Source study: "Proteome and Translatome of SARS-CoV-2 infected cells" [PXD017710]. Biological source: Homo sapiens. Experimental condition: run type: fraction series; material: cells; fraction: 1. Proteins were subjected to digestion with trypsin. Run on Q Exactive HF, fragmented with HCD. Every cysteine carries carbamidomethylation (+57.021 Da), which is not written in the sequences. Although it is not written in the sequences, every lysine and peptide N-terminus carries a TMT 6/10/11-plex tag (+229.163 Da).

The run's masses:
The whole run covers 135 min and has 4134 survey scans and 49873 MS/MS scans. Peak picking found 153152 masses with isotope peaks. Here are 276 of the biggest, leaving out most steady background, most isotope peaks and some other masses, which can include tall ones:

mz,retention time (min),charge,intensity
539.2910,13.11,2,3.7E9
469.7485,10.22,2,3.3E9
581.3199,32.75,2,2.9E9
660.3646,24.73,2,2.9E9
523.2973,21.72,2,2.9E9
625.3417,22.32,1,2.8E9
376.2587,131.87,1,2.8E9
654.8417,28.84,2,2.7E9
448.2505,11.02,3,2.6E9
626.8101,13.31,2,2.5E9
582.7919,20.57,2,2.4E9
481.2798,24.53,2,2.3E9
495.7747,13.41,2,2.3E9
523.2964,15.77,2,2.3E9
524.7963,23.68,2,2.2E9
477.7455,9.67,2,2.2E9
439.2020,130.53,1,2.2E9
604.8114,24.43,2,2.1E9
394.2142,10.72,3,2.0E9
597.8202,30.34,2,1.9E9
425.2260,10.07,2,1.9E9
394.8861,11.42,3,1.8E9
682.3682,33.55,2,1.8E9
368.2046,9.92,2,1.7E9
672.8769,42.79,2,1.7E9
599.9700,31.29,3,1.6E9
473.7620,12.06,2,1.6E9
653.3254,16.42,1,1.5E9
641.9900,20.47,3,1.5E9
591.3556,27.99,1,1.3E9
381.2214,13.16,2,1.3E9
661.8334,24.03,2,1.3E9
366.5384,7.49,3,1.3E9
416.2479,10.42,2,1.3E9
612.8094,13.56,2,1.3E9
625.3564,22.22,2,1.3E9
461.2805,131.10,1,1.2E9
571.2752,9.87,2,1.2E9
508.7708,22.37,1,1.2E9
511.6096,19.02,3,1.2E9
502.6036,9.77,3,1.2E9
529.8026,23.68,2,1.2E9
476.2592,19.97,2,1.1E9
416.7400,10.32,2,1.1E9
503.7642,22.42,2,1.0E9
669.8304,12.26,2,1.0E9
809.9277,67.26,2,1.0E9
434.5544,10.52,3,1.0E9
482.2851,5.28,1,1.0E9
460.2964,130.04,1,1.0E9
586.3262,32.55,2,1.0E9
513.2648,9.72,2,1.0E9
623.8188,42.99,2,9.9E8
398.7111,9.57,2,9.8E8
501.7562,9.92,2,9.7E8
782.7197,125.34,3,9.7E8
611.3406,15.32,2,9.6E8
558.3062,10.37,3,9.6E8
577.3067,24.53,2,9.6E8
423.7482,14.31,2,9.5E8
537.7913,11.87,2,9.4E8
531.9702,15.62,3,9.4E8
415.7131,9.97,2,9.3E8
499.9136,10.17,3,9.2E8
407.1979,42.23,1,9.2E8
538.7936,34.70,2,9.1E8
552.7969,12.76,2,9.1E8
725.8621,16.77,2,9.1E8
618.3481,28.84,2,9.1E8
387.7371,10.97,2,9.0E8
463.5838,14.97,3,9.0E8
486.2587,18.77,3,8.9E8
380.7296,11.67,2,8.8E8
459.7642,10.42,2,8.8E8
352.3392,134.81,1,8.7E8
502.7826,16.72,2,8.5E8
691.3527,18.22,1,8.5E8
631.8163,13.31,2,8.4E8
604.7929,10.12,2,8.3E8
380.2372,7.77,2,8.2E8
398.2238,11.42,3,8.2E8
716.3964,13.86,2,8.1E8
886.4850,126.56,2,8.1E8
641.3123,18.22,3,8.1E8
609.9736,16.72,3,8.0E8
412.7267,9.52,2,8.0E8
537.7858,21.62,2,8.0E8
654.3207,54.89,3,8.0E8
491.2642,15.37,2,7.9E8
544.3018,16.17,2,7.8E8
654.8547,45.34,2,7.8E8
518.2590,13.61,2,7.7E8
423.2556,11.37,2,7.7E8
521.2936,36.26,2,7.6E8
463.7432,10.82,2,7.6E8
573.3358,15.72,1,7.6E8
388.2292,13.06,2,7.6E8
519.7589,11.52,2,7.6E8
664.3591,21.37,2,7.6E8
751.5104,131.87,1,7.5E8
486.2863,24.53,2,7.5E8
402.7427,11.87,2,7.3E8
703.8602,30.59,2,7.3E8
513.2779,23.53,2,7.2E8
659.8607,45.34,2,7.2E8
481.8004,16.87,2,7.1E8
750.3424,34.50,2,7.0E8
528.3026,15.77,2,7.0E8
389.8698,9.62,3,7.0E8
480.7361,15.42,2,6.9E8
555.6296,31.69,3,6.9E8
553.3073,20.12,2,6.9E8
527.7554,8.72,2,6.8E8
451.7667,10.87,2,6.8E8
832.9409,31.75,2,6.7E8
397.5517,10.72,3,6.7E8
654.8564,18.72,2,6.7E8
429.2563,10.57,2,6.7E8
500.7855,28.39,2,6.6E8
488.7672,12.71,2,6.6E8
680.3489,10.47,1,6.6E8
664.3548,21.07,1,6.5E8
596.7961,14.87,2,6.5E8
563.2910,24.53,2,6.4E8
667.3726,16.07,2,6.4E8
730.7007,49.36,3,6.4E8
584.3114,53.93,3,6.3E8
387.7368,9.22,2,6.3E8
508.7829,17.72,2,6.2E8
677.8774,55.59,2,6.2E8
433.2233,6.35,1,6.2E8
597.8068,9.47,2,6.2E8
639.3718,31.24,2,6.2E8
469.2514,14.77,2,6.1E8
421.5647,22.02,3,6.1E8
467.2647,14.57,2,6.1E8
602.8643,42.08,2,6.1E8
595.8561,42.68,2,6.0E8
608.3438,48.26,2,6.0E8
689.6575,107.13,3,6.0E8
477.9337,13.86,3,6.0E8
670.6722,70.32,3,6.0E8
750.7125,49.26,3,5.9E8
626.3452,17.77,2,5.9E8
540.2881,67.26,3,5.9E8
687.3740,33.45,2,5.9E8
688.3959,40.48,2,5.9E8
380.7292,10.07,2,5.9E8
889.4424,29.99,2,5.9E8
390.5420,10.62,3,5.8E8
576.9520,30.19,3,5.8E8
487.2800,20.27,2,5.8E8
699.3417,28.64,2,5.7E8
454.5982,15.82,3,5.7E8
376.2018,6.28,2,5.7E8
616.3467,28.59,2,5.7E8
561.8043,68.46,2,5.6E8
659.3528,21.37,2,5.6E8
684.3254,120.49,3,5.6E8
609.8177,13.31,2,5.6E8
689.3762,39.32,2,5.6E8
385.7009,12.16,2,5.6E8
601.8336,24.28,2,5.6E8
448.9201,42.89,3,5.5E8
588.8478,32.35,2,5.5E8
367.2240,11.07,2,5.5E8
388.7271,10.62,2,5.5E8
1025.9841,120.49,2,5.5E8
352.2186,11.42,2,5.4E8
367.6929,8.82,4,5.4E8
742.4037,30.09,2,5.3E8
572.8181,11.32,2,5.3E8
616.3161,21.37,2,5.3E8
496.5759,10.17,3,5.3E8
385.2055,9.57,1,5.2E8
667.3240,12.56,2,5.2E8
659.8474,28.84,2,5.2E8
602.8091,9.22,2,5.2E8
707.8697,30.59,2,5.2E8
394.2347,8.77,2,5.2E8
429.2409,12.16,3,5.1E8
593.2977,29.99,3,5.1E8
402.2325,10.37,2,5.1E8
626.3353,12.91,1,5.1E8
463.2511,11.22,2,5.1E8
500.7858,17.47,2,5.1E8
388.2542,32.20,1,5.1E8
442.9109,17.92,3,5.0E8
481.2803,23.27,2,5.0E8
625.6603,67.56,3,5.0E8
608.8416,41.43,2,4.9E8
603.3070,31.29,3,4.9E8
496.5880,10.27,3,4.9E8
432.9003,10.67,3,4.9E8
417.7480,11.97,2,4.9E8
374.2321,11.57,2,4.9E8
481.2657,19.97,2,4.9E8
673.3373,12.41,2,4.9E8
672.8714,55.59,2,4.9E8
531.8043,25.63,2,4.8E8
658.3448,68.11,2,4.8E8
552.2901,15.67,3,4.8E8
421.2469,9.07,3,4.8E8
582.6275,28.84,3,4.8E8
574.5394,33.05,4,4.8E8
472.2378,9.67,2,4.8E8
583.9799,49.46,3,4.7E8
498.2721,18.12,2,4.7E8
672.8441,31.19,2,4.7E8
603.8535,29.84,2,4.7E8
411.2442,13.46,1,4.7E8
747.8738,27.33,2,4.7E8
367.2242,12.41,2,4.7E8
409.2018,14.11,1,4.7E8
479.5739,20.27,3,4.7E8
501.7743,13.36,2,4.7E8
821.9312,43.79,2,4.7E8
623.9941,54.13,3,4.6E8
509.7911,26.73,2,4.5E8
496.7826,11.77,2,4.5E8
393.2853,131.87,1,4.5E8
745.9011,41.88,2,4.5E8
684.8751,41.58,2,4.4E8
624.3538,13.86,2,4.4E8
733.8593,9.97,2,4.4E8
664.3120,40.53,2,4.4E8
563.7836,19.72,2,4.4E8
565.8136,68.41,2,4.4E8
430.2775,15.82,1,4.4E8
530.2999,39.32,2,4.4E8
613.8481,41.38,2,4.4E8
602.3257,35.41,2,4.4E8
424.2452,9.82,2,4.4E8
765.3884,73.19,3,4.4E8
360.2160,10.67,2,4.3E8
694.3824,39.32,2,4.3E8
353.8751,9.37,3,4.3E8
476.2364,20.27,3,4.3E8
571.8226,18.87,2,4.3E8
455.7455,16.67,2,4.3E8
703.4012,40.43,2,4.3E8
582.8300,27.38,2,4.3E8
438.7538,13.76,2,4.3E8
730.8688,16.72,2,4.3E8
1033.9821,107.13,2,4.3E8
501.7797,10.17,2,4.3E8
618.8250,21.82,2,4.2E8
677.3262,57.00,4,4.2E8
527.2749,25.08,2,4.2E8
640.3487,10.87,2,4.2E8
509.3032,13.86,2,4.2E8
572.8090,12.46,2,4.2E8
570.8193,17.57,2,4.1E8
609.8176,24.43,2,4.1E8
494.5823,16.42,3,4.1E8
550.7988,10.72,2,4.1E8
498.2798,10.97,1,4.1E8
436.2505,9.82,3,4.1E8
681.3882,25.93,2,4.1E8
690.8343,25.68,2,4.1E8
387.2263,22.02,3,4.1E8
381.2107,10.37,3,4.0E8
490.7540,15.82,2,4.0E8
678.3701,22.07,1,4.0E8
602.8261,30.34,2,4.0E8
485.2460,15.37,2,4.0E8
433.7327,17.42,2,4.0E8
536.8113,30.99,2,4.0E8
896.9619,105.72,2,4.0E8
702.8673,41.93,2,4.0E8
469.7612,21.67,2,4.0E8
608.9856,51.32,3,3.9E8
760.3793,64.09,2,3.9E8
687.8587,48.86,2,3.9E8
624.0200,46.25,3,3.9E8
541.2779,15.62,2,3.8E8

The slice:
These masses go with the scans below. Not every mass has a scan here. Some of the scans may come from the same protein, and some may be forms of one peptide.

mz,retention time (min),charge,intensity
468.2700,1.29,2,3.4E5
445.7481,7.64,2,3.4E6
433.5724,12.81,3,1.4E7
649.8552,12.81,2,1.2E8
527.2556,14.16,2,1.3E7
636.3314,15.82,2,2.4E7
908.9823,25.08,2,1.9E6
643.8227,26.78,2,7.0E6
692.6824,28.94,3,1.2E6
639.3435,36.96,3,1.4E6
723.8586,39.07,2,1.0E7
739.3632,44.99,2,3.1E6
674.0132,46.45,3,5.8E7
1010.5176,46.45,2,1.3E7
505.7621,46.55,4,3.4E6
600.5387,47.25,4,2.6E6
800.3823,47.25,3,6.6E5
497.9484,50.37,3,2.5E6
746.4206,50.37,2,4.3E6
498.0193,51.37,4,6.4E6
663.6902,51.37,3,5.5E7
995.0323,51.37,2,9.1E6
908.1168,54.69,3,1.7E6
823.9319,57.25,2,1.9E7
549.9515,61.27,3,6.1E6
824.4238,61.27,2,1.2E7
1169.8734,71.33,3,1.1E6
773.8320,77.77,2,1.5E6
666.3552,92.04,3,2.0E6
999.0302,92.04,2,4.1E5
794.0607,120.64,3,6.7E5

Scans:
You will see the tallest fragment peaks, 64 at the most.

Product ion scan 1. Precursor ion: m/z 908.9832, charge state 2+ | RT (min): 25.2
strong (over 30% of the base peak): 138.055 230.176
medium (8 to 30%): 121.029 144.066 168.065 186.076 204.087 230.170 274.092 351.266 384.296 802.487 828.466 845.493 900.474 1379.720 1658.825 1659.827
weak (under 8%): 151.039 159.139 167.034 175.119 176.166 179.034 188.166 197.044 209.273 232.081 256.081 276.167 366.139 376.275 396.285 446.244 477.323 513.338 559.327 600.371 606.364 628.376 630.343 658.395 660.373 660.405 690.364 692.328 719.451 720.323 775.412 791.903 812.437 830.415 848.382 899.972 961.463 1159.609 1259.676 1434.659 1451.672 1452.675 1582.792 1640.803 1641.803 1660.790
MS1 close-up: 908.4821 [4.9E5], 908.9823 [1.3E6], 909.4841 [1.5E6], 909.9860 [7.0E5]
Fragment ions: none
Call: no confident match

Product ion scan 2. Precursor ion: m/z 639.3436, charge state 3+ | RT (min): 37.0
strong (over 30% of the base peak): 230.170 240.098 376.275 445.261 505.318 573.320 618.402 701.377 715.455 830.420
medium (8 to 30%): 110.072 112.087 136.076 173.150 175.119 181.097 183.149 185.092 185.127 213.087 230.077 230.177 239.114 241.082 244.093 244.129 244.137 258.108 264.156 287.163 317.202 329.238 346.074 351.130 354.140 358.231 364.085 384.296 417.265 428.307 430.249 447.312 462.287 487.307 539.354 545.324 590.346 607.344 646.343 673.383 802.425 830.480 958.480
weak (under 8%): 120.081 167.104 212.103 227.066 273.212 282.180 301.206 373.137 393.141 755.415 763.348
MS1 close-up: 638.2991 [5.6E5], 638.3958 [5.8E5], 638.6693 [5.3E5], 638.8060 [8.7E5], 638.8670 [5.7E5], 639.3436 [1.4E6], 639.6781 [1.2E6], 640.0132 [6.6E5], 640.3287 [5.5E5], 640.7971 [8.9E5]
Fragment ions: 376.275 -> y1 +K, 505.318 -> y2 +E, 618.402 -> y3 +L, 715.455 -> y4 +P, 358.231 -> y4^2, 830.480 -> y5 +D, 317.202 -> b1 +S, 445.261 -> b2 +Q, 573.320 -> b3 +Q, 701.377 -> b4 +Q, 830.420 -> b5 +E, 958.480 -> b6 +Q, 487.307 -> y2-18, 417.265 -> a2, 545.324 -> a3, 673.383 -> a4, 802.425 -> a5, 185.092 -> int DP-28, 213.087 -> int DP, 240.098 -> int QE-18, 244.093 -> int QD, 258.108 -> int QE, 230.170 -> cleaved tag
Call: SQQQEQQDPLEK, 0.99
Source protein: Cytoplasmic polyadenylation element-binding protein 4 (CPEB4, Q17RY0)

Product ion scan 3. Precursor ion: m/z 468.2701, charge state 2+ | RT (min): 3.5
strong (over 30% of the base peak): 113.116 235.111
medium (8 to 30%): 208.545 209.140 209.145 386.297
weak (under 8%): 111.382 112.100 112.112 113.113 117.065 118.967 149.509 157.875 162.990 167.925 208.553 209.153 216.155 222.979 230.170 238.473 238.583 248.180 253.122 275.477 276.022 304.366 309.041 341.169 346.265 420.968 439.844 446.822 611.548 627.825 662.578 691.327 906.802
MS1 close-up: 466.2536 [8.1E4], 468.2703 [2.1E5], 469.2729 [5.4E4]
Fragment ions: none
Call: unknown

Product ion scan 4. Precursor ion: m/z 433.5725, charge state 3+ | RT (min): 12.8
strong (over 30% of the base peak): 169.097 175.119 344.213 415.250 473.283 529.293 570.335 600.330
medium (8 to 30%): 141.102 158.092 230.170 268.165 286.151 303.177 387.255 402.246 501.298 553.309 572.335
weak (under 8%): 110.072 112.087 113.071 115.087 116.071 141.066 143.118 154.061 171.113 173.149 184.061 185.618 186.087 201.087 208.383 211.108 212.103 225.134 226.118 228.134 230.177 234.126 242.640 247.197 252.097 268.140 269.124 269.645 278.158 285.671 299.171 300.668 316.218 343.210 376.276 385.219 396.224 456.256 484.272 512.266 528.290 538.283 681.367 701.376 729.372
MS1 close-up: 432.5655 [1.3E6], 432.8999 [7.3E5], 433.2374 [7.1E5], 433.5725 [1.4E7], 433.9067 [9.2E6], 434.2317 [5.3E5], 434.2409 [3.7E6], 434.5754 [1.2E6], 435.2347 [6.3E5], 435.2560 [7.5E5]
Fragment ions: 175.119 -> y1 +R, 303.177 -> y2 +Q, 402.246 -> y3 +V, 473.283 -> y4 +A, 570.335 -> y5 +P, 285.671 -> y5^2, 344.213 -> b1 +N, 415.250 -> b2 +A, 529.293 -> b3 +N, 600.330 -> b4 +A, 729.372 -> b5 +E, 158.092 -> y1-17, 286.151 -> y2-17, 385.219 -> y3-17, 456.256 -> y4-17, 553.309 -> y5-17, 681.367 -> y6-18, 512.266 -> b3-17, 316.218 -> a1, 387.255 -> a2, 501.298 -> a3, 572.335 -> a4, 701.376 -> a5, 141.102 -> int PA-28, 143.118 -> int AV-28, 169.097 -> int PA, 171.113 -> int AV, 186.087 -> int AN, 201.087 -> int AE, 228.134 -> int VQ, 268.165 -> int PAV, 299.171 -> int AVQ, 396.224 -> int PAVQ, 112.087 -> immonium R-17, 230.170 -> cleaved tag
Call: NANAEPAVQR, 0.99
Source protein: CD99 antigen (CD99, P14209)

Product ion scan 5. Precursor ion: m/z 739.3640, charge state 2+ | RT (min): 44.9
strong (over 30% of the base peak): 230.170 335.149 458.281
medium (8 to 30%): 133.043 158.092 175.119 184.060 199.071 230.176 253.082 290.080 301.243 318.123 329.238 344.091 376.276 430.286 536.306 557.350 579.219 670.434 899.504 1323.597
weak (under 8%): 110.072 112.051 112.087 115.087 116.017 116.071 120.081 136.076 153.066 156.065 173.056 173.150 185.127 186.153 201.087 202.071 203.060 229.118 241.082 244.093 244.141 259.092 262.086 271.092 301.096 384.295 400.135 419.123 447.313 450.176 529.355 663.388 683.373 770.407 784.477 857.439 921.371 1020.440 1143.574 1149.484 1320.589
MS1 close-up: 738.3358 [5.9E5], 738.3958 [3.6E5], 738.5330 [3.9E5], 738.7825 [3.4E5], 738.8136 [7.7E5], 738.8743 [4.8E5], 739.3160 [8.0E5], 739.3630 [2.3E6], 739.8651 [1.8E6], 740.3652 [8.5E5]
Fragment ions: 175.119 -> y1 +R, 335.149 -> y2 +C, 450.176 -> y3 +D, 579.219 -> y4 +E, 921.371 -> y7 +LND, 1020.440 -> y8 +V, 1149.484 -> y9 +E, 329.238 -> b1 +V, 458.281 -> b2 +E, 557.350 -> b3 +V, 670.434 -> b4 +L, 784.477 -> b5 +N, 899.504 -> b6 +D, 1143.574 -> b8 +ED, 158.092 -> y1-17, 318.123 -> y2-17, 301.243 -> a1, 430.286 -> a2, 529.355 -> a3, 229.118 -> int EV, 112.087 -> immonium R-17, 133.043 -> immonium C(cam), 230.170 -> cleaved tag
Call: VEVLNDEDCR, 0.99
Source protein: Nucleoredoxin (NXN, Q6DKJ4)

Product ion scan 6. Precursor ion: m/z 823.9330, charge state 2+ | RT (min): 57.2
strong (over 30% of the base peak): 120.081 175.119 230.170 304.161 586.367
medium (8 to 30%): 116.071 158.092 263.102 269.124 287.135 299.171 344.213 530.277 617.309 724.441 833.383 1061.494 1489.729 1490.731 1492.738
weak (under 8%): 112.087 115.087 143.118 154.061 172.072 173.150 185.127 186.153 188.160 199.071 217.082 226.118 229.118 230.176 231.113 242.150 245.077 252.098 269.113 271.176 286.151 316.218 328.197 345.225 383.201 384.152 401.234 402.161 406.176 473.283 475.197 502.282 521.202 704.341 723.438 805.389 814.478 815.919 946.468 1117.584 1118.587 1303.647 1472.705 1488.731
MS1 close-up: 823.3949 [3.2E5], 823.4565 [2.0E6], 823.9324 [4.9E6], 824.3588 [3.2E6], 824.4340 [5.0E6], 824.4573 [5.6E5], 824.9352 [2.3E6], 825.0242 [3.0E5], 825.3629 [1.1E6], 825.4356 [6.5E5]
Fragment ions: 175.119 -> y1 +R, 345.225 -> y3 +GI, 473.283 -> y4 +Q, 586.367 -> y5 +L, 814.478 -> y7 +LD, 1117.584 -> y10 +SSE, 1303.647 -> y12 +GE, 344.213 -> b1 +N, 401.234 -> b2 +G, 530.277 -> b3 +E, 617.309 -> b4 +S, 704.341 -> b5 +S, 833.383 -> b6 +E, 946.468 -> b7 +L, 1061.494 -> b8 +D, 158.092 -> y1-17, 271.176 -> y2-17, 328.197 -> y3-17, 316.218 -> a1, 502.282 -> a3, 805.389 -> a6, 299.171 -> int LQG, 112.087 -> immonium R-17, 230.170 -> cleaved tag, 1118.587 -> y10 M+1
Call: NGESSELDLQGIR, 0.99
Source protein: Protein canopy homolog 2 (CNPY2, Q9Y2B0)

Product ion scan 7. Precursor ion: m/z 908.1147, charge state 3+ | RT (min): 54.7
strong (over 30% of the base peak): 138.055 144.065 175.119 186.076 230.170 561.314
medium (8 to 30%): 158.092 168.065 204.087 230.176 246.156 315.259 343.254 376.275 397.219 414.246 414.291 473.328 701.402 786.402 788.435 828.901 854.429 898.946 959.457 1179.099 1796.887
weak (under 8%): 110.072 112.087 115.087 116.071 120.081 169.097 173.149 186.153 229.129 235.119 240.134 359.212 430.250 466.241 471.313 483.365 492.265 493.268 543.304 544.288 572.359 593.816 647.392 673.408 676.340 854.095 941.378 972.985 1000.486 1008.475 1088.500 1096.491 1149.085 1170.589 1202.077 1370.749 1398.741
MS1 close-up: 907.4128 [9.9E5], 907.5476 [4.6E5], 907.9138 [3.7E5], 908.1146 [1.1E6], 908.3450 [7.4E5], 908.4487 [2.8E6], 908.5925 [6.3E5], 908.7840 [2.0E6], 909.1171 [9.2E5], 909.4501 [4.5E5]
Fragment ions: 175.119 -> y1 +R, 246.156 -> y2 +A, 414.246 -> y4 +PA, 561.314 -> y5 +F, 676.340 -> y6 +D, 959.457 -> y9 +PGE, 1088.500 -> y10 +E, 828.901 -> y15^2, 343.254 -> b1 +L, 414.291 -> b2 +A, 471.313 -> b3 +G, 572.359 -> b4 +T, 701.402 -> b5 +E, 788.435 -> b6 +S, 1398.741 -> b11, 1796.887 -> b15, 898.946 -> b15^2, 158.092 -> y1-17, 229.129 -> y2-17, 397.219 -> y4-17, 544.288 -> y5-17, 315.259 -> a1, 673.408 -> a5, 1370.749 -> a11, 138.055 -> ox HexNAc fragment, 144.065 -> ox HexNAc fragment, 168.065 -> ox HexNAc-2H2O, 186.076 -> ox HexNAc-H2O, 204.087 -> ox HexNAc, 786.402 -> Y0^3, 854.095 -> Y1^3, 1179.099 -> Y0^2, 169.097 -> int PA, 240.134 -> int PAA, 112.087 -> immonium R-17, 120.081 -> immonium F, 230.170 -> cleaved tag, 854.429 -> Y1^3 M+1
Call: LAGTESPVREEPGEDFPAAR, carrying O-linked sugar of composition HexNAc1Hex1 (+365.132 Da) at an undetermined site, 0.90
Source protein: Transferrin receptor protein 1 (TFRC, P02786)

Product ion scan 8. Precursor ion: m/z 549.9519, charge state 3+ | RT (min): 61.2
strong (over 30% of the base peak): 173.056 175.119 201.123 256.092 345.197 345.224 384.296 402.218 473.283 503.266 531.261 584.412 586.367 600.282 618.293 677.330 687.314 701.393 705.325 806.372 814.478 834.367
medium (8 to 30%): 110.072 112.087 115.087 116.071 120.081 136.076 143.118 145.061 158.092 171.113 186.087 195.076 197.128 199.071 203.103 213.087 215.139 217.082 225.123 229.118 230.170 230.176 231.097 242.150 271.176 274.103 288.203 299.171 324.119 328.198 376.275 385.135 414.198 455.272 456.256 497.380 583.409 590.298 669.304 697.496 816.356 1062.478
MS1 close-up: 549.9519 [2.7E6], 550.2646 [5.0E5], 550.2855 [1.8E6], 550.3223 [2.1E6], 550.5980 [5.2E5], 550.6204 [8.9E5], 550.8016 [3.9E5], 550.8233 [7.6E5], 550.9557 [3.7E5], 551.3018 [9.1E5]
Relative to scan 6, this peptide measures about 0.98 Da heavier. The peaks in common include that scan's y1, y3, y4, y5 and y7. Shifted by that mass: that scan's b1 to 345.197, b2 to 402.218, b3 to 531.261, b4 to 618.293, b5 to 705.325.
Fragment ions: 175.119 -> y1 +R, 288.203 -> y2 +I, 345.224 -> y3 +G, 473.283 -> y4 +Q, 586.367 -> y5 +L, 701.393 -> y6 +D, 814.478 -> y7 +L, 345.197 -> b1 +N(deam), 402.218 -> b2 +G, 531.261 -> b3 +E, 618.293 -> b4 +S, 705.325 -> b5 +S, 834.367 -> b6 +E, 1062.478 -> b8 +LD, 158.092 -> y1-17, 271.176 -> y2-17, 328.198 -> y3-17, 455.272 -> y4-18, 456.256 -> y4-17, 600.282 -> b4-18, 687.314 -> b5-18, 816.356 -> b6-18, 503.266 -> a3, 590.298 -> a4, 677.330 -> a5, 806.372 -> a6, 143.118 -> int GI-28, 171.113 -> int GI, 186.087 -> int QG, 199.071 -> int ES-18, 201.123 -> int LD-28, 217.082 -> int ES, 229.118 -> int LD, 242.150 -> int LQ, 256.092 -> int GES-18, 274.103 -> int GES, 299.171 -> int LQG, 414.198 -> int DLQG, 112.087 -> immonium R-17, 230.170 -> cleaved tag
Call: N(deam)GESSELDLQGIR, 0.99
Source protein: Protein canopy homolog 2 (CNPY2, Q9Y2B0)

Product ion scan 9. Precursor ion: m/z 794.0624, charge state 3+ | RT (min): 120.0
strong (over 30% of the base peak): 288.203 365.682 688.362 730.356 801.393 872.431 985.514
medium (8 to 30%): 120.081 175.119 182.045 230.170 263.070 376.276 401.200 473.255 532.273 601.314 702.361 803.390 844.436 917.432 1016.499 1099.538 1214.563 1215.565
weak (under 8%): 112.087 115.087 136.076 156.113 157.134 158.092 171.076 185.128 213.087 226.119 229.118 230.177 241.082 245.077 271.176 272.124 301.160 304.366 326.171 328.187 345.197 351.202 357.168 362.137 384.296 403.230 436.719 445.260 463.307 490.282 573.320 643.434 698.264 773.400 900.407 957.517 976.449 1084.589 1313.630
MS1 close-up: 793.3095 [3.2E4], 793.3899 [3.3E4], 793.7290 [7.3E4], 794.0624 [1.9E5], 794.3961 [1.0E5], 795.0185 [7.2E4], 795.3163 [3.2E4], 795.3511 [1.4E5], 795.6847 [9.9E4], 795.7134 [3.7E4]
Fragment ions: none
Call: unassigned

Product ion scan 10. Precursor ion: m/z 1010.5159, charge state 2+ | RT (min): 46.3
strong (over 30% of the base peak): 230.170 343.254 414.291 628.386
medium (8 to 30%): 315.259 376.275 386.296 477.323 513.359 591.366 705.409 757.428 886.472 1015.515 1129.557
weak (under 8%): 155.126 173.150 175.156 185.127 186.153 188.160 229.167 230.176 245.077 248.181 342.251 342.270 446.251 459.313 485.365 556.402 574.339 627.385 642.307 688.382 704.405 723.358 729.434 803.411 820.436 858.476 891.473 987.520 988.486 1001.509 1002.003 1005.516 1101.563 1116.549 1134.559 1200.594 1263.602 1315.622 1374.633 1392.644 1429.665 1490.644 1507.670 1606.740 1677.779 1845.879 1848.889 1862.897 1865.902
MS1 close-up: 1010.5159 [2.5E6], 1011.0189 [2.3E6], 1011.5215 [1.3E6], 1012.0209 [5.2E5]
Fragment ions: 376.275 -> y1 +K, 477.323 -> y2 +T, 591.366 -> y3 +N, 705.409 -> y4 +N, 820.436 -> y5 +D, 891.473 -> y6 +A, 1005.516 -> y7 +N, 1134.559 -> y8 +E, 1263.602 -> y9 +E, 1392.644 -> y10 +E, 1507.670 -> y11 +D, 1606.740 -> y12 +V, 1677.779 -> y13 +A, 343.254 -> b1 +L, 414.291 -> b2 +A, 513.359 -> b3 +V, 628.386 -> b4 +D, 757.428 -> b5 +E, 886.472 -> b6 +E, 1015.515 -> b7 +E, 1129.557 -> b8 +N, 1200.594 -> b9 +A, 1315.622 -> b10 +D, 1429.665 -> b11 +N, 459.313 -> y2-18, 574.339 -> y3-17, 688.382 -> y4-17, 803.411 -> y5-17, 988.486 -> y7-17, 1116.549 -> y8-18, 1374.633 -> y10-18, 1490.644 -> y11-17, 315.259 -> a1, 386.296 -> a2, 485.365 -> a3, 729.434 -> a5, 858.476 -> a6, 987.520 -> a7, 1101.563 -> a8, 1001.509 -> precursor-18^2, 1002.003 -> precursor-17^2, 245.077 -> int DE, 230.170 -> cleaved tag
Call: LAVDEEENADNNTK, 0.99
Source protein: Transferrin receptor protein 1 (TFRC, P02786)

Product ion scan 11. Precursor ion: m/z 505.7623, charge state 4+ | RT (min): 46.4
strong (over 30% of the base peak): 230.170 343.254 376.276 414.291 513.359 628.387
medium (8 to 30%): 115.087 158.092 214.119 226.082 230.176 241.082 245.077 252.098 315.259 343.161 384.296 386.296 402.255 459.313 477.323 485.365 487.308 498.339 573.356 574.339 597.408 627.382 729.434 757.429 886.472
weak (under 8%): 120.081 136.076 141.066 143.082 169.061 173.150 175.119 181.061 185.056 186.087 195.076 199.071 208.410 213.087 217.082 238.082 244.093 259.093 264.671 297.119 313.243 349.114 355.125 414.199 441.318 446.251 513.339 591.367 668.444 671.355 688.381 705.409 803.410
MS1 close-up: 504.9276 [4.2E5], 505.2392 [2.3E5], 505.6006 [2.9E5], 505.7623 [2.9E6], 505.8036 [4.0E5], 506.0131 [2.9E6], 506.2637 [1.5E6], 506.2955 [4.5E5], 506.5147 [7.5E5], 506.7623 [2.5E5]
The same neutral mass as scan 10, at another charge and at about the same time. The peaks in common include that scan's b3, b4, b5, b6, y1, y2, y3 and y4.
Fragment ions: 376.276 -> y1 +K, 477.323 -> y2 +T, 591.367 -> y3 +N, 705.409 -> y4 +N, 343.254 -> b1 +L, 414.291 -> b2 +A, 513.359 -> b3 +V, 628.387 -> b4 +D, 757.429 -> b5 +E, 886.472 -> b6 +E, 459.313 -> y2-18, 573.356 -> y3-18, 574.339 -> y3-17, 688.381 -> y4-17, 803.410 -> y5-17, 315.259 -> a1, 386.296 -> a2, 485.365 -> a3, 729.434 -> a5, 158.092 -> int NA-28, 186.087 -> int NA, 217.082 -> int DE-28, 226.082 -> int EN-18, 241.082 -> int EE-18, 244.093 -> int EN, 245.077 -> int DE, 259.093 -> int EE, 230.170 -> cleaved tag
Call: LAVDEEENADNNTK, 0.99
Source protein: Transferrin receptor protein 1 (TFRC, P02786)

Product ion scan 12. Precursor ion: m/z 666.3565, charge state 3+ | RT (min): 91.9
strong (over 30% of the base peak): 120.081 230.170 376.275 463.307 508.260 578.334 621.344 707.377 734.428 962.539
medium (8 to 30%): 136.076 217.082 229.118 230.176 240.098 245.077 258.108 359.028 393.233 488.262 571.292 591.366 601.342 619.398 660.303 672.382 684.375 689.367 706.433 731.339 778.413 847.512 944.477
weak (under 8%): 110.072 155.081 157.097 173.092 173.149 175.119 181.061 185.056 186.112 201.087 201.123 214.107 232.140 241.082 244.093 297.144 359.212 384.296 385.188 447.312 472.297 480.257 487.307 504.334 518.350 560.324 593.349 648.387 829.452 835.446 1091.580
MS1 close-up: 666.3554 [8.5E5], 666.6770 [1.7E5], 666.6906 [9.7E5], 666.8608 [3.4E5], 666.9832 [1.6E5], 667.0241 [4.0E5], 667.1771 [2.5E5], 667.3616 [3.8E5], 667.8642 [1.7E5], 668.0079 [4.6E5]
Fragment ions: 376.275 -> y1 +K, 463.307 -> y2 +S, 578.334 -> y3 +D, 707.377 -> y4 +E, 778.413 -> y5 +A, 393.233 -> b1 +Y, 508.260 -> b2 +D, 621.344 -> b3 +L, 734.428 -> b4 +I, 847.512 -> b5 +L, 962.539 -> b6 +D, 1091.580 -> b7 +E, 560.324 -> y3-18, 689.367 -> y4-18, 593.349 -> a3, 706.433 -> a4, 173.092 -> int AE-28, 201.087 -> int AE, 201.123 -> int DL-28, 217.082 -> int DE-28, 229.118 -> int DL, 240.098 -> int EQ-18, 245.077 -> int DE, 258.108 -> int EQ, 136.076 -> immonium Y, 230.170 -> cleaved tag
Call: YDLILDEQAEDSK, 0.99
Source protein: Peptidyl-prolyl cis-trans isomerase-like 4 (PPIL4, Q8WUA2)

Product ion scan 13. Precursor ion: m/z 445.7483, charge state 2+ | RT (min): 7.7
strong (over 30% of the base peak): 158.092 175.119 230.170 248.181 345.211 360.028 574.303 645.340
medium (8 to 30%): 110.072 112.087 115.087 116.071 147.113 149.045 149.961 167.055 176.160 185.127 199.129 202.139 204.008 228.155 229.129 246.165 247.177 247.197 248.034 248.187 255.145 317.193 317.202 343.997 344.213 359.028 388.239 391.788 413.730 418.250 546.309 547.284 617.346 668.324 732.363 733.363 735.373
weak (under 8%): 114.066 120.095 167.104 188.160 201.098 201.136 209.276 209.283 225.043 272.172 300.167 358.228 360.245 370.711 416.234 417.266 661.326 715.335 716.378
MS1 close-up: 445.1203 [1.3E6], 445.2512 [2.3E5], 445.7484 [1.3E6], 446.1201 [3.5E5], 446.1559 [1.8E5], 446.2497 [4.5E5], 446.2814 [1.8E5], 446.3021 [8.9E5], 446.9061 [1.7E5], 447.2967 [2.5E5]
Fragment ions: 175.119 -> y1 +R, 317.193 -> y3 +AA, 416.234 -> b2 +DA, 574.303 -> b4 +AS, 645.340 -> b5 +A, 716.378 -> b6 +A, 158.092 -> y1-17, 229.129 -> y2-17, 300.167 -> y3-17, 317.202 -> a1, 388.239 -> a2, 546.309 -> a4, 617.346 -> a5, 112.087 -> immonium R-17, 230.170 -> cleaved tag
Call: DAASAAR, 0.65
Source protein: EKC/KEOPS complex subunit LAGE3 (LAGE3, Q14657), if the peptide is right

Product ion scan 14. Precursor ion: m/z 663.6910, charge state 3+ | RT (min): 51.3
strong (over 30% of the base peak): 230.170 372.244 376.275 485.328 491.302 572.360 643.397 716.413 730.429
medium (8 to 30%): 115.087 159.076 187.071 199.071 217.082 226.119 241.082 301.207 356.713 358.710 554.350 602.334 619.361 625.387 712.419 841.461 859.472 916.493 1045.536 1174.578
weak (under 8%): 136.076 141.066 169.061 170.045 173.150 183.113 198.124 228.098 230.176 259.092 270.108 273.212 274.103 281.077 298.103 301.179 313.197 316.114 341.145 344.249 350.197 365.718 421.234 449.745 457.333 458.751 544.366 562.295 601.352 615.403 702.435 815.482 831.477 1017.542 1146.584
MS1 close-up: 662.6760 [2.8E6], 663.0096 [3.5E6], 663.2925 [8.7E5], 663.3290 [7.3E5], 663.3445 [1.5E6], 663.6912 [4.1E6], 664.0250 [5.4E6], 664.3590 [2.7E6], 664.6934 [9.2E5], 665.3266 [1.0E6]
Fragment ions: 376.275 -> y1 +K, 491.302 -> y2 +D, 619.361 -> y3 +Q, 716.413 -> y4 +P, 358.710 -> y4^2, 815.482 -> y5 +V, 301.207 -> b1 +A, 372.244 -> b2 +A, 485.328 -> b3 +L, 572.360 -> b4 +S, 643.397 -> b5 +A, 730.429 -> b6 +S, 859.472 -> b7 +E, 916.493 -> b8 +G, 1045.536 -> b9 +E, 1174.578 -> b10 +E, 601.352 -> y3-18, 602.334 -> y3-17, 301.179 -> y3-18^2, 350.197 -> y4-17^2, 554.350 -> b4-18, 625.387 -> b5-18, 712.419 -> b6-18, 841.461 -> b7-18, 273.212 -> a1, 344.249 -> a2, 457.333 -> a3, 544.366 -> a4, 615.403 -> a5, 702.435 -> a6, 831.477 -> a7, 1017.542 -> a9, 1146.584 -> a10, 141.066 -> int SA-18, 159.076 -> int SA, 169.061 -> int EG-18, 187.071 -> int EG, 198.124 -> int PQ-28, 199.071 -> int SE-18, 217.082 -> int SE, 226.119 -> int PQ, 241.082 -> int EE-18, 259.092 -> int EE, 274.103 -> int SEG, 298.103 -> int EGE-18, 316.114 -> int EGE, 341.145 -> int PQD, 230.170 -> cleaved tag
Call: AALSASEGEEVPQDK, 0.99
Source protein: Apoptosis-inducing factor 1, mitochondrial (AIFM1, O95831)

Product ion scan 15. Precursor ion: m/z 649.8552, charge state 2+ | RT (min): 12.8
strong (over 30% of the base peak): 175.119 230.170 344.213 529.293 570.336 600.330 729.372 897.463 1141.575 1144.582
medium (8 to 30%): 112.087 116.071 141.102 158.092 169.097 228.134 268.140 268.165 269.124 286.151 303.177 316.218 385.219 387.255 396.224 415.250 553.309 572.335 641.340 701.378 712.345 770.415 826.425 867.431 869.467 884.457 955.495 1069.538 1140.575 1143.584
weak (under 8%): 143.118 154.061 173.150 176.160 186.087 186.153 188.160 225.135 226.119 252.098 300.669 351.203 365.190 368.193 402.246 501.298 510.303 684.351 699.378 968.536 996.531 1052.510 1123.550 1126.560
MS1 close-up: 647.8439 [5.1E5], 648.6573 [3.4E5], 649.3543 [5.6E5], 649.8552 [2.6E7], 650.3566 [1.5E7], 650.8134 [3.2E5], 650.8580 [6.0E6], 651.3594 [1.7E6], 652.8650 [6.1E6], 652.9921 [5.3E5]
Same neutral mass as scan 4, in a different charge state and at about the same time. The peaks in common include scan 4's b2, b3, b4, b5, y1, y2, y3 and y5.
Fragment ions: 175.119 -> y1 +R, 303.177 -> y2 +Q, 402.246 -> y3 +V, 570.336 -> y5 +PA, 699.378 -> y6 +E, 770.415 -> y7 +A, 884.457 -> y8 +N, 955.495 -> y9 +A, 344.213 -> b1 +N, 415.250 -> b2 +A, 529.293 -> b3 +N, 600.330 -> b4 +A, 729.372 -> b5 +E, 826.425 -> b6 +P, 897.463 -> b7 +A, 996.531 -> b8 +V, 158.092 -> y1-17, 286.151 -> y2-17, 385.219 -> y3-17, 553.309 -> y5-17, 867.431 -> y8-17, 712.345 -> b5-17, 316.218 -> a1, 387.255 -> a2, 501.298 -> a3, 572.335 -> a4, 701.378 -> a5, 869.467 -> a7, 968.536 -> a8, 641.340 -> precursor-17^2, 141.102 -> int PA-28, 169.097 -> int PA, 186.087 -> int AN, 228.134 -> int VQ, 268.165 -> int PAV, 396.224 -> int PAVQ, 112.087 -> immonium R-17, 230.170 -> cleaved tag
Call: NANAEPAVQR, 0.99
Source protein: CD99 antigen (CD99, P14209)

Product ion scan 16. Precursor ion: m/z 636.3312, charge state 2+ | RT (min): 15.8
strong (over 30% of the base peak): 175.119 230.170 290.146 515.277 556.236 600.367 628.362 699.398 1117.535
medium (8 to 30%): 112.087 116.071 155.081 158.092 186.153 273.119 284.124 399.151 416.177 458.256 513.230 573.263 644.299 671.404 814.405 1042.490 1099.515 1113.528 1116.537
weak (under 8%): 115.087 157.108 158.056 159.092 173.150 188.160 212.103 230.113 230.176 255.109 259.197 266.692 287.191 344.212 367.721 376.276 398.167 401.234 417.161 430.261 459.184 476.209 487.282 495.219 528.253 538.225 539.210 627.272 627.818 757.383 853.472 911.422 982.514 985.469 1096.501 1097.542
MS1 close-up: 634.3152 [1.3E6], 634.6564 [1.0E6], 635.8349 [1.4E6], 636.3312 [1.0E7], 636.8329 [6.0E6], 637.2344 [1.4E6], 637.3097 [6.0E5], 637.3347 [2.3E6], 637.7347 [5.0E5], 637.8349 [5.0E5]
Fragment ions: 175.119 -> y1 +R, 290.146 -> y2 +D, 476.209 -> y4 +GE, 573.263 -> y5 +P, 644.299 -> y6 +A, 757.383 -> y7 +L, 814.405 -> y8 +G, 985.469 -> y10 +GN, 287.191 -> b1 +G, 344.212 -> b2 +G, 458.256 -> b3 +N, 515.277 -> b4 +G, 628.362 -> b5 +L, 699.398 -> b6 +A, 853.472 -> b8 +PG, 982.514 -> b9 +E, 1097.542 -> b10 +D, 157.108 -> y1-18, 158.092 -> y1-17, 273.119 -> y2-17, 459.184 -> y4-17, 556.236 -> y5-17, 627.272 -> y6-17, 911.422 -> y9-17, 259.197 -> a1, 430.261 -> a3, 487.282 -> a4, 600.367 -> a5, 671.404 -> a6, 627.818 -> precursor-17^2, 155.081 -> int PG, 284.124 -> int PGE, 399.151 -> int PGED, 112.087 -> immonium R-17, 230.170 -> cleaved tag
Call: GGNGLAPGEDR, 0.99
Source protein: N-acetylgalactosaminyltransferase 7 (GALNT7, Q86SF2)

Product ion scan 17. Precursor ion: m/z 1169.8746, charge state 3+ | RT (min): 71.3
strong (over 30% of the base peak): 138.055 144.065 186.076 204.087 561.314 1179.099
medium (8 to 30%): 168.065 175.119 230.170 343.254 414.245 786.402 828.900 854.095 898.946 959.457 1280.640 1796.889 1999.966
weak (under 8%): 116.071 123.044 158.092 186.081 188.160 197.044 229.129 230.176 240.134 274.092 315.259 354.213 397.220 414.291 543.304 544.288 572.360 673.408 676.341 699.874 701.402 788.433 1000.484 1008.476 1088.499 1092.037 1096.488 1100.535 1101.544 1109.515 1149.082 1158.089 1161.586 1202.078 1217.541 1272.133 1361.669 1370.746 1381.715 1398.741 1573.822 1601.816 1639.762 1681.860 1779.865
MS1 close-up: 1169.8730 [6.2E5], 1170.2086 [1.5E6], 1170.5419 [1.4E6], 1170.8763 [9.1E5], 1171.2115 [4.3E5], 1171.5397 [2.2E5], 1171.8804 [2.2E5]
Fragment ions: 175.119 -> y1 +R, 414.245 -> y4 +PAA, 561.314 -> y5 +F, 676.341 -> y6 +D, 959.457 -> y9 +PGE, 1088.499 -> y10 +E, 1217.541 -> y11 +E, 828.900 -> y15^2, 343.254 -> b1 +L, 414.291 -> b2 +A, 572.360 -> b4 +GT, 701.402 -> b5 +E, 788.433 -> b6 +S, 1398.741 -> b11, 699.874 -> b11^2, 1681.860 -> b14 +PGE, 1796.889 -> b15 +D, 898.946 -> b15^2, 1092.037 -> b19^2, 158.092 -> y1-17, 229.129 -> y2-17, 397.220 -> y4-17, 544.288 -> y5-17, 1639.762 -> y15-17, 1381.715 -> b11-17, 1779.865 -> b15-17, 315.259 -> a1, 673.408 -> a5, 1370.746 -> a11, 138.055 -> ox HexNAc fragment, 144.065 -> ox HexNAc fragment, 168.065 -> ox HexNAc-2H2O, 186.076 -> ox HexNAc-H2O, 204.087 -> ox HexNAc, 274.092 -> ox NeuAc-H2O, 786.402 -> Y0^3, 854.095 -> Y1^3, 1179.099 -> Y0^2, 1280.640 -> Y1^2, 240.134 -> int PAA, 230.170 -> cleaved tag
Call: LAGTESPVREEPGEDFPAAR, carrying O-linked sugar of composition HexNAc2Hex1NeuAc2 (+1150.402 Da) at an undetermined site, 0.90
Source protein: Transferrin receptor protein 1 (TFRC, P02786)

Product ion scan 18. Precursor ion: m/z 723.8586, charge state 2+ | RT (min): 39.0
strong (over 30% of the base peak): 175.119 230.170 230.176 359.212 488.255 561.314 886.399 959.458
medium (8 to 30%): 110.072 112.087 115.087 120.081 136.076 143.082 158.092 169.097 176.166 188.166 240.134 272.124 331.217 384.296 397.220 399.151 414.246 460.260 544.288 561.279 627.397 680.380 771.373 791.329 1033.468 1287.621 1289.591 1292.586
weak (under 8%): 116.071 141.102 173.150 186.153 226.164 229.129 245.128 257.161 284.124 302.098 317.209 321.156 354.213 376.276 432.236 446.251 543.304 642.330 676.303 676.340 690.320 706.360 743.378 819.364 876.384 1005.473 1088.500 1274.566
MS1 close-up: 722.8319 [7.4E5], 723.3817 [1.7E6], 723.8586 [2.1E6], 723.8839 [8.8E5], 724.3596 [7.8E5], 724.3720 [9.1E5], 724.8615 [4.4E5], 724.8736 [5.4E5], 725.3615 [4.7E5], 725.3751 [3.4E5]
Fragment ions: 175.119 -> y1 +R, 414.246 -> y4 +PAA, 561.314 -> y5 +F, 676.340 -> y6 +D, 959.458 -> y9 +PGE, 1088.500 -> y10 +E, 359.212 -> b1 +E, 488.255 -> b2 +E, 642.330 -> b4 +PG, 771.373 -> b5 +E, 886.399 -> b6 +D, 1033.468 -> b7 +F, 158.092 -> y1-17, 229.129 -> y2-17, 397.220 -> y4-17, 544.288 -> y5-17, 331.217 -> a1, 460.260 -> a2, 743.378 -> a5, 1005.473 -> a7, 115.087 -> int AA-28, 141.102 -> int PA-28, 143.082 -> int AA, 169.097 -> int PA, 240.134 -> int PAA, 245.128 -> int FP, 284.124 -> int EPG, 302.098 -> int GED, 399.151 -> int PGED, 112.087 -> immonium R-17, 120.081 -> immonium F, 230.170 -> cleaved tag
Call: EEPGEDFPAAR, 0.99
Source protein: Transferrin receptor protein 1 (TFRC, P02786)

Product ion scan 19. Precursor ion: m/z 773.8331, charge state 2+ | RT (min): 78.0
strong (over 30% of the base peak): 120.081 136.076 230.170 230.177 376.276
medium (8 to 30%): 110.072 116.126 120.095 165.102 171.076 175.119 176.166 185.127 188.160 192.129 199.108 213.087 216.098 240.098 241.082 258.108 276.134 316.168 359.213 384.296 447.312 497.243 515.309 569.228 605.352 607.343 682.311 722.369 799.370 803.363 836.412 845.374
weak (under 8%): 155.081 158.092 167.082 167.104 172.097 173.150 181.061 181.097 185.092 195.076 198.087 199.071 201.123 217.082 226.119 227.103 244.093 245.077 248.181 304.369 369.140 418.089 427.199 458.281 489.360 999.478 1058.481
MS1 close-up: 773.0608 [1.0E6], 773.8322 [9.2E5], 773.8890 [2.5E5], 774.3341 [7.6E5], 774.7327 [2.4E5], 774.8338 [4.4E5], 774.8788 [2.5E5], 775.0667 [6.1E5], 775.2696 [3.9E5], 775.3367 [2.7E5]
Fragment ions: none
Call: no confident match

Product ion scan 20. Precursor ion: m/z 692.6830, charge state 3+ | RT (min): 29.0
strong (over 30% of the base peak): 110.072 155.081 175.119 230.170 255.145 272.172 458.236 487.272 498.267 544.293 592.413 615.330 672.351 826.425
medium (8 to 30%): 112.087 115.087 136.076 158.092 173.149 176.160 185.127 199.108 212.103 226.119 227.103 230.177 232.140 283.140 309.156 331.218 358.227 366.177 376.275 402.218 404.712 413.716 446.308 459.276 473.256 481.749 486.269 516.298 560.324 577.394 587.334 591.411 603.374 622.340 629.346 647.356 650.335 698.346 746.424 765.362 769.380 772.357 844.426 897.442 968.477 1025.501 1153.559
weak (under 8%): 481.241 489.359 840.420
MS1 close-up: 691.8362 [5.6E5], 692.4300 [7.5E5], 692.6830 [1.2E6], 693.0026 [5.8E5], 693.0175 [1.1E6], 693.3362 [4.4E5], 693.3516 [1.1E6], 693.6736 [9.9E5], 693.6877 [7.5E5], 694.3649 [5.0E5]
Fragment ions: 175.119 -> y1 +R, 272.172 -> y2 +P, 498.267 -> y4 +PE, 698.346 -> y6 +AE, 769.380 -> y7 +A, 840.420 -> y8 +A, 897.442 -> y9 +G, 968.477 -> y10 +A, 1025.501 -> y11 +G, 1153.559 -> y13 +GA, 402.218 -> b2 +GD, 473.256 -> b3 +A, 544.293 -> b4 +A, 615.330 -> b5 +A, 672.351 -> b6 +G, 826.425 -> b8 +PG, 158.092 -> y1-17, 255.145 -> y2-17, 481.241 -> y4-17, 516.298 -> a4, 587.334 -> a5, 155.081 -> int GP, 199.108 -> int EP-28, 212.103 -> int GPG, 226.119 -> int AGP, 227.103 -> int EP, 283.140 -> int AGPG, 309.156 -> int GPGP, 112.087 -> immonium R-17, 230.170 -> cleaved tag
Call: GDAAAGPGPGAGAGAAAEPEPR, 0.99
Source protein: Nucleoredoxin (NXN, Q6DKJ4)

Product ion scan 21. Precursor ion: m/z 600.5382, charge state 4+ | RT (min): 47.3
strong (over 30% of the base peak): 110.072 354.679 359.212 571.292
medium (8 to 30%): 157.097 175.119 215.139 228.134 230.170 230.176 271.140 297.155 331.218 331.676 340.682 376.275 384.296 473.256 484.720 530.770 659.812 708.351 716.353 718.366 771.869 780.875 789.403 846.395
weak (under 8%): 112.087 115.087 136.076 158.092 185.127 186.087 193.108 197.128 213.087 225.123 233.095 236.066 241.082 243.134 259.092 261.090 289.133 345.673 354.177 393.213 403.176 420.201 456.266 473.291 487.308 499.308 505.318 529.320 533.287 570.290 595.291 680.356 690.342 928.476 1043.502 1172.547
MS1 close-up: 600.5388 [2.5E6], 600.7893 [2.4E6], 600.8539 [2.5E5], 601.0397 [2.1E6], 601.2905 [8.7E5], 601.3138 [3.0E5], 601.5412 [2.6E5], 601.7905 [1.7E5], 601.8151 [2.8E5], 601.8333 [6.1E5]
Fragment ions: 175.119 -> y1 +R, 420.201 -> y3 +NM, 533.287 -> y4 +L, 718.366 -> y6 +GQ, 789.403 -> y7 +A, 473.256 -> y8^2 +R, 530.770 -> y9^2 +D, 595.291 -> y10^2 +E, 659.812 -> y11^2 +E, 716.353 -> y12^2 +L, 780.875 -> y13^2 +E, 846.395 -> y14^2 +M, 359.212 -> b1 +E, 456.266 -> b2 +P, 571.292 -> b3 +D, 708.351 -> b4 +H, 354.679 -> b4^2, 484.720 -> b6^2 +ME, 158.092 -> y1-17, 289.133 -> y2-17, 403.176 -> y3-17, 928.476 -> y8-17, 1043.502 -> y9-17, 1172.547 -> y10-17, 771.869 -> y13-18^2, 690.342 -> b4-18, 345.673 -> b4-18^2, 331.218 -> a1, 680.356 -> a4, 186.087 -> int GQ, 213.087 -> int PD, 215.139 -> int EL-28, 225.123 -> int EL-18, 228.134 -> int LN, 233.095 -> int ME-28, 241.082 -> int EE-18, 243.134 -> int EL, 259.092 -> int EE, 261.090 -> int ME, 110.072 -> immonium H, 112.087 -> immonium R-17, 230.170 -> cleaved tag
Call: EPDHMELEEDRAGQLNMR, 0.99
Source protein: Proton-coupled zinc antiporter SLC30A1 (SLC30A1, Q9Y6M5)

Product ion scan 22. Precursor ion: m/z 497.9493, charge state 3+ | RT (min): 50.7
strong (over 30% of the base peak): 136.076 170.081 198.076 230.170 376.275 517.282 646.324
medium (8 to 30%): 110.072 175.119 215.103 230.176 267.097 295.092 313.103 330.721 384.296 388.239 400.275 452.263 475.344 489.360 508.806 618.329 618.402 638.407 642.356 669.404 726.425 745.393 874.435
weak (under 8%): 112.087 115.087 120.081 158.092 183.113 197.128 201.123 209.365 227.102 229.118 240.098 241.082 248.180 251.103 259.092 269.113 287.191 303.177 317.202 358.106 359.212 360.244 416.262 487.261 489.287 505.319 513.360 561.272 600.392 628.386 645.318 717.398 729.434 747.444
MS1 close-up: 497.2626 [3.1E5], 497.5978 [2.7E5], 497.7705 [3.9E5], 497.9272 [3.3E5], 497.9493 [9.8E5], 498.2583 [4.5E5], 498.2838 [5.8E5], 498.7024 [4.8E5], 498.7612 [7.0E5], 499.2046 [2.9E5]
Fragment ions: 376.275 -> y1 +K, 489.360 -> y2 +I, 618.402 -> y3 +E, 747.444 -> y4 +E, 317.202 -> b1 +S, 388.239 -> b2 +A, 517.282 -> b3 +E, 646.324 -> b4 +E, 745.393 -> b5 +V, 874.435 -> b6 +E, 600.392 -> y3-18, 729.434 -> y4-18, 360.244 -> a2, 489.287 -> a3, 618.329 -> a4, 717.398 -> a5, 230.170 -> cleaved tag
Call: SAEEVEEIK, 0.99
Source protein: Peptidyl-prolyl cis-trans isomerase-like 4 (PPIL4, Q8WUA2)

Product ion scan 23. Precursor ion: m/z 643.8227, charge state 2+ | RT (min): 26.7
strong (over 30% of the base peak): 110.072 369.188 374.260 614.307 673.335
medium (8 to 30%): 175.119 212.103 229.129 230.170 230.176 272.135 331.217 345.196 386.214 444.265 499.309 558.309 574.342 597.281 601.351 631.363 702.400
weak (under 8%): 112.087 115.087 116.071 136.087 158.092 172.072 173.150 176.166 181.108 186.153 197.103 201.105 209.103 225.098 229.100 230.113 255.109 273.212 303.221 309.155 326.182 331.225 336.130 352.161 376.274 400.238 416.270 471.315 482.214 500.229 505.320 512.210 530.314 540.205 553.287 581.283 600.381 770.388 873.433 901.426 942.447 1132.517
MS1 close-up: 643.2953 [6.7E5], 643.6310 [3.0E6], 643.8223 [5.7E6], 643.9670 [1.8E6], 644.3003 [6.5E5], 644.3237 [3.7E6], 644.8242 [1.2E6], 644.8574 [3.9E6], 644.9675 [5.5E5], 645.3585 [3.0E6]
Fragment ions: 175.119 -> y1 +R, 386.214 -> y3 +PN, 614.307 -> y5 +PM, 942.447 -> y8 +VND, 345.196 -> b1 +D, 444.265 -> b2 +V, 558.309 -> b3 +N, 673.335 -> b4 +D, 770.388 -> b5 +P, 901.426 -> b6 +M, 158.092 -> y1-17, 272.135 -> y2-17, 369.188 -> y3-17, 500.229 -> y4-17, 597.281 -> y5-17, 416.270 -> a2, 530.314 -> a3, 873.433 -> a6, 201.105 -> int PM-28, 212.103 -> int PN, 229.100 -> int PM, 112.087 -> immonium R-17, 230.170 -> cleaved tag
Call: DVNDPMPNR, 0.99
Source protein: N-acetylgalactosaminyltransferase 7 (GALNT7, Q86SF2)

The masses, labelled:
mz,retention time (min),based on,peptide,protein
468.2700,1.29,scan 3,unknown,-
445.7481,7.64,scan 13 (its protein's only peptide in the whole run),DAASAAR (uncertain),"LAGE3, if the peptide is right (rests on one peptide)"
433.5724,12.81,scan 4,NANAEPAVQR,CD99
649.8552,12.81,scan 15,NANAEPAVQR,CD99
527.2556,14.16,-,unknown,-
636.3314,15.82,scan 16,GGNGLAPGEDR,GALNT7
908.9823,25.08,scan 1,unknown,-
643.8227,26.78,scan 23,DVNDPMPNR,GALNT7
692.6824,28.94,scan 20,GDAAAGPGPGAGAGAAAEPEPR,NXN
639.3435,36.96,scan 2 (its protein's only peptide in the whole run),SQQQEQQDPLEK,CPEB4 (rests on one peptide)
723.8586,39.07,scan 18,EEPGEDFPAAR,TFRC
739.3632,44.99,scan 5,VEVLNDEDCR,NXN
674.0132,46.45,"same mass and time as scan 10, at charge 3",LAVDEEENADNNTK,TFRC
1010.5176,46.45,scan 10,LAVDEEENADNNTK,TFRC
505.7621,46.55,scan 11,LAVDEEENADNNTK,TFRC
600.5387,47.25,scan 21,EPDHMELEEDRAGQLNMR,SLC30A1
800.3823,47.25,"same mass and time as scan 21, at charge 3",EPDHMELEEDRAGQLNMR,SLC30A1
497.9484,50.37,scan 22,SAEEVEEIK,PPIL4
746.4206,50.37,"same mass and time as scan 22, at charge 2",SAEEVEEIK,PPIL4
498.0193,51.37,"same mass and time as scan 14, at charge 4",AALSASEGEEVPQDK,AIFM1
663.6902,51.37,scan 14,AALSASEGEEVPQDK,AIFM1
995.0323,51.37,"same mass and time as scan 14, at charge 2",AALSASEGEEVPQDK,AIFM1
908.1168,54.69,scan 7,LAGTESPVREEPGEDFPAAR + O-linked sugar of composition HexNAc1Hex1 (+365.132 Da) (site open),TFRC
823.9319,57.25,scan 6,NGESSELDLQGIR,CNPY2
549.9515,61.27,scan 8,N(deam)GESSELDLQGIR,CNPY2
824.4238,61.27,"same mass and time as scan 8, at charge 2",N(deam)GESSELDLQGIR,CNPY2
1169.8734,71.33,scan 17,LAGTESPVREEPGEDFPAAR with O-linked sugar of composition HexNAc2Hex1NeuAc2 (+1150.402 Da); the site is not settled,TFRC
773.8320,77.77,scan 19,unknown,-
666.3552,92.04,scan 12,YDLILDEQAEDSK,PPIL4
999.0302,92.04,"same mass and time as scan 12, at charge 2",YDLILDEQAEDSK,PPIL4
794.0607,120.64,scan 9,unknown,-

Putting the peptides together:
- Scans 5 and 20: 2 peptides of Nucleoredoxin (NXN, Q6DKJ4). These scans cover residues 62-83 and 294-303 of its 435 residues.
- Scans 7, 10, 11, 17 and 18: 3 peptides of Transferrin receptor protein 1 (TFRC, P02786). These scans cover residues 40-53 and 101-120 of its 760 residues.
- Scans 12 and 22: 2 peptides of Peptidyl-prolyl cis-trans isomerase-like 4 (PPIL4, Q8WUA2). These scans cover residues 204-212 and 363-375 of its 492 residues.
- Scans 16 and 23: 2 peptides of N-acetylgalactosaminyltransferase 7 (GALNT7, Q86SF2). These scans cover residues 46-65 of its 657 residues.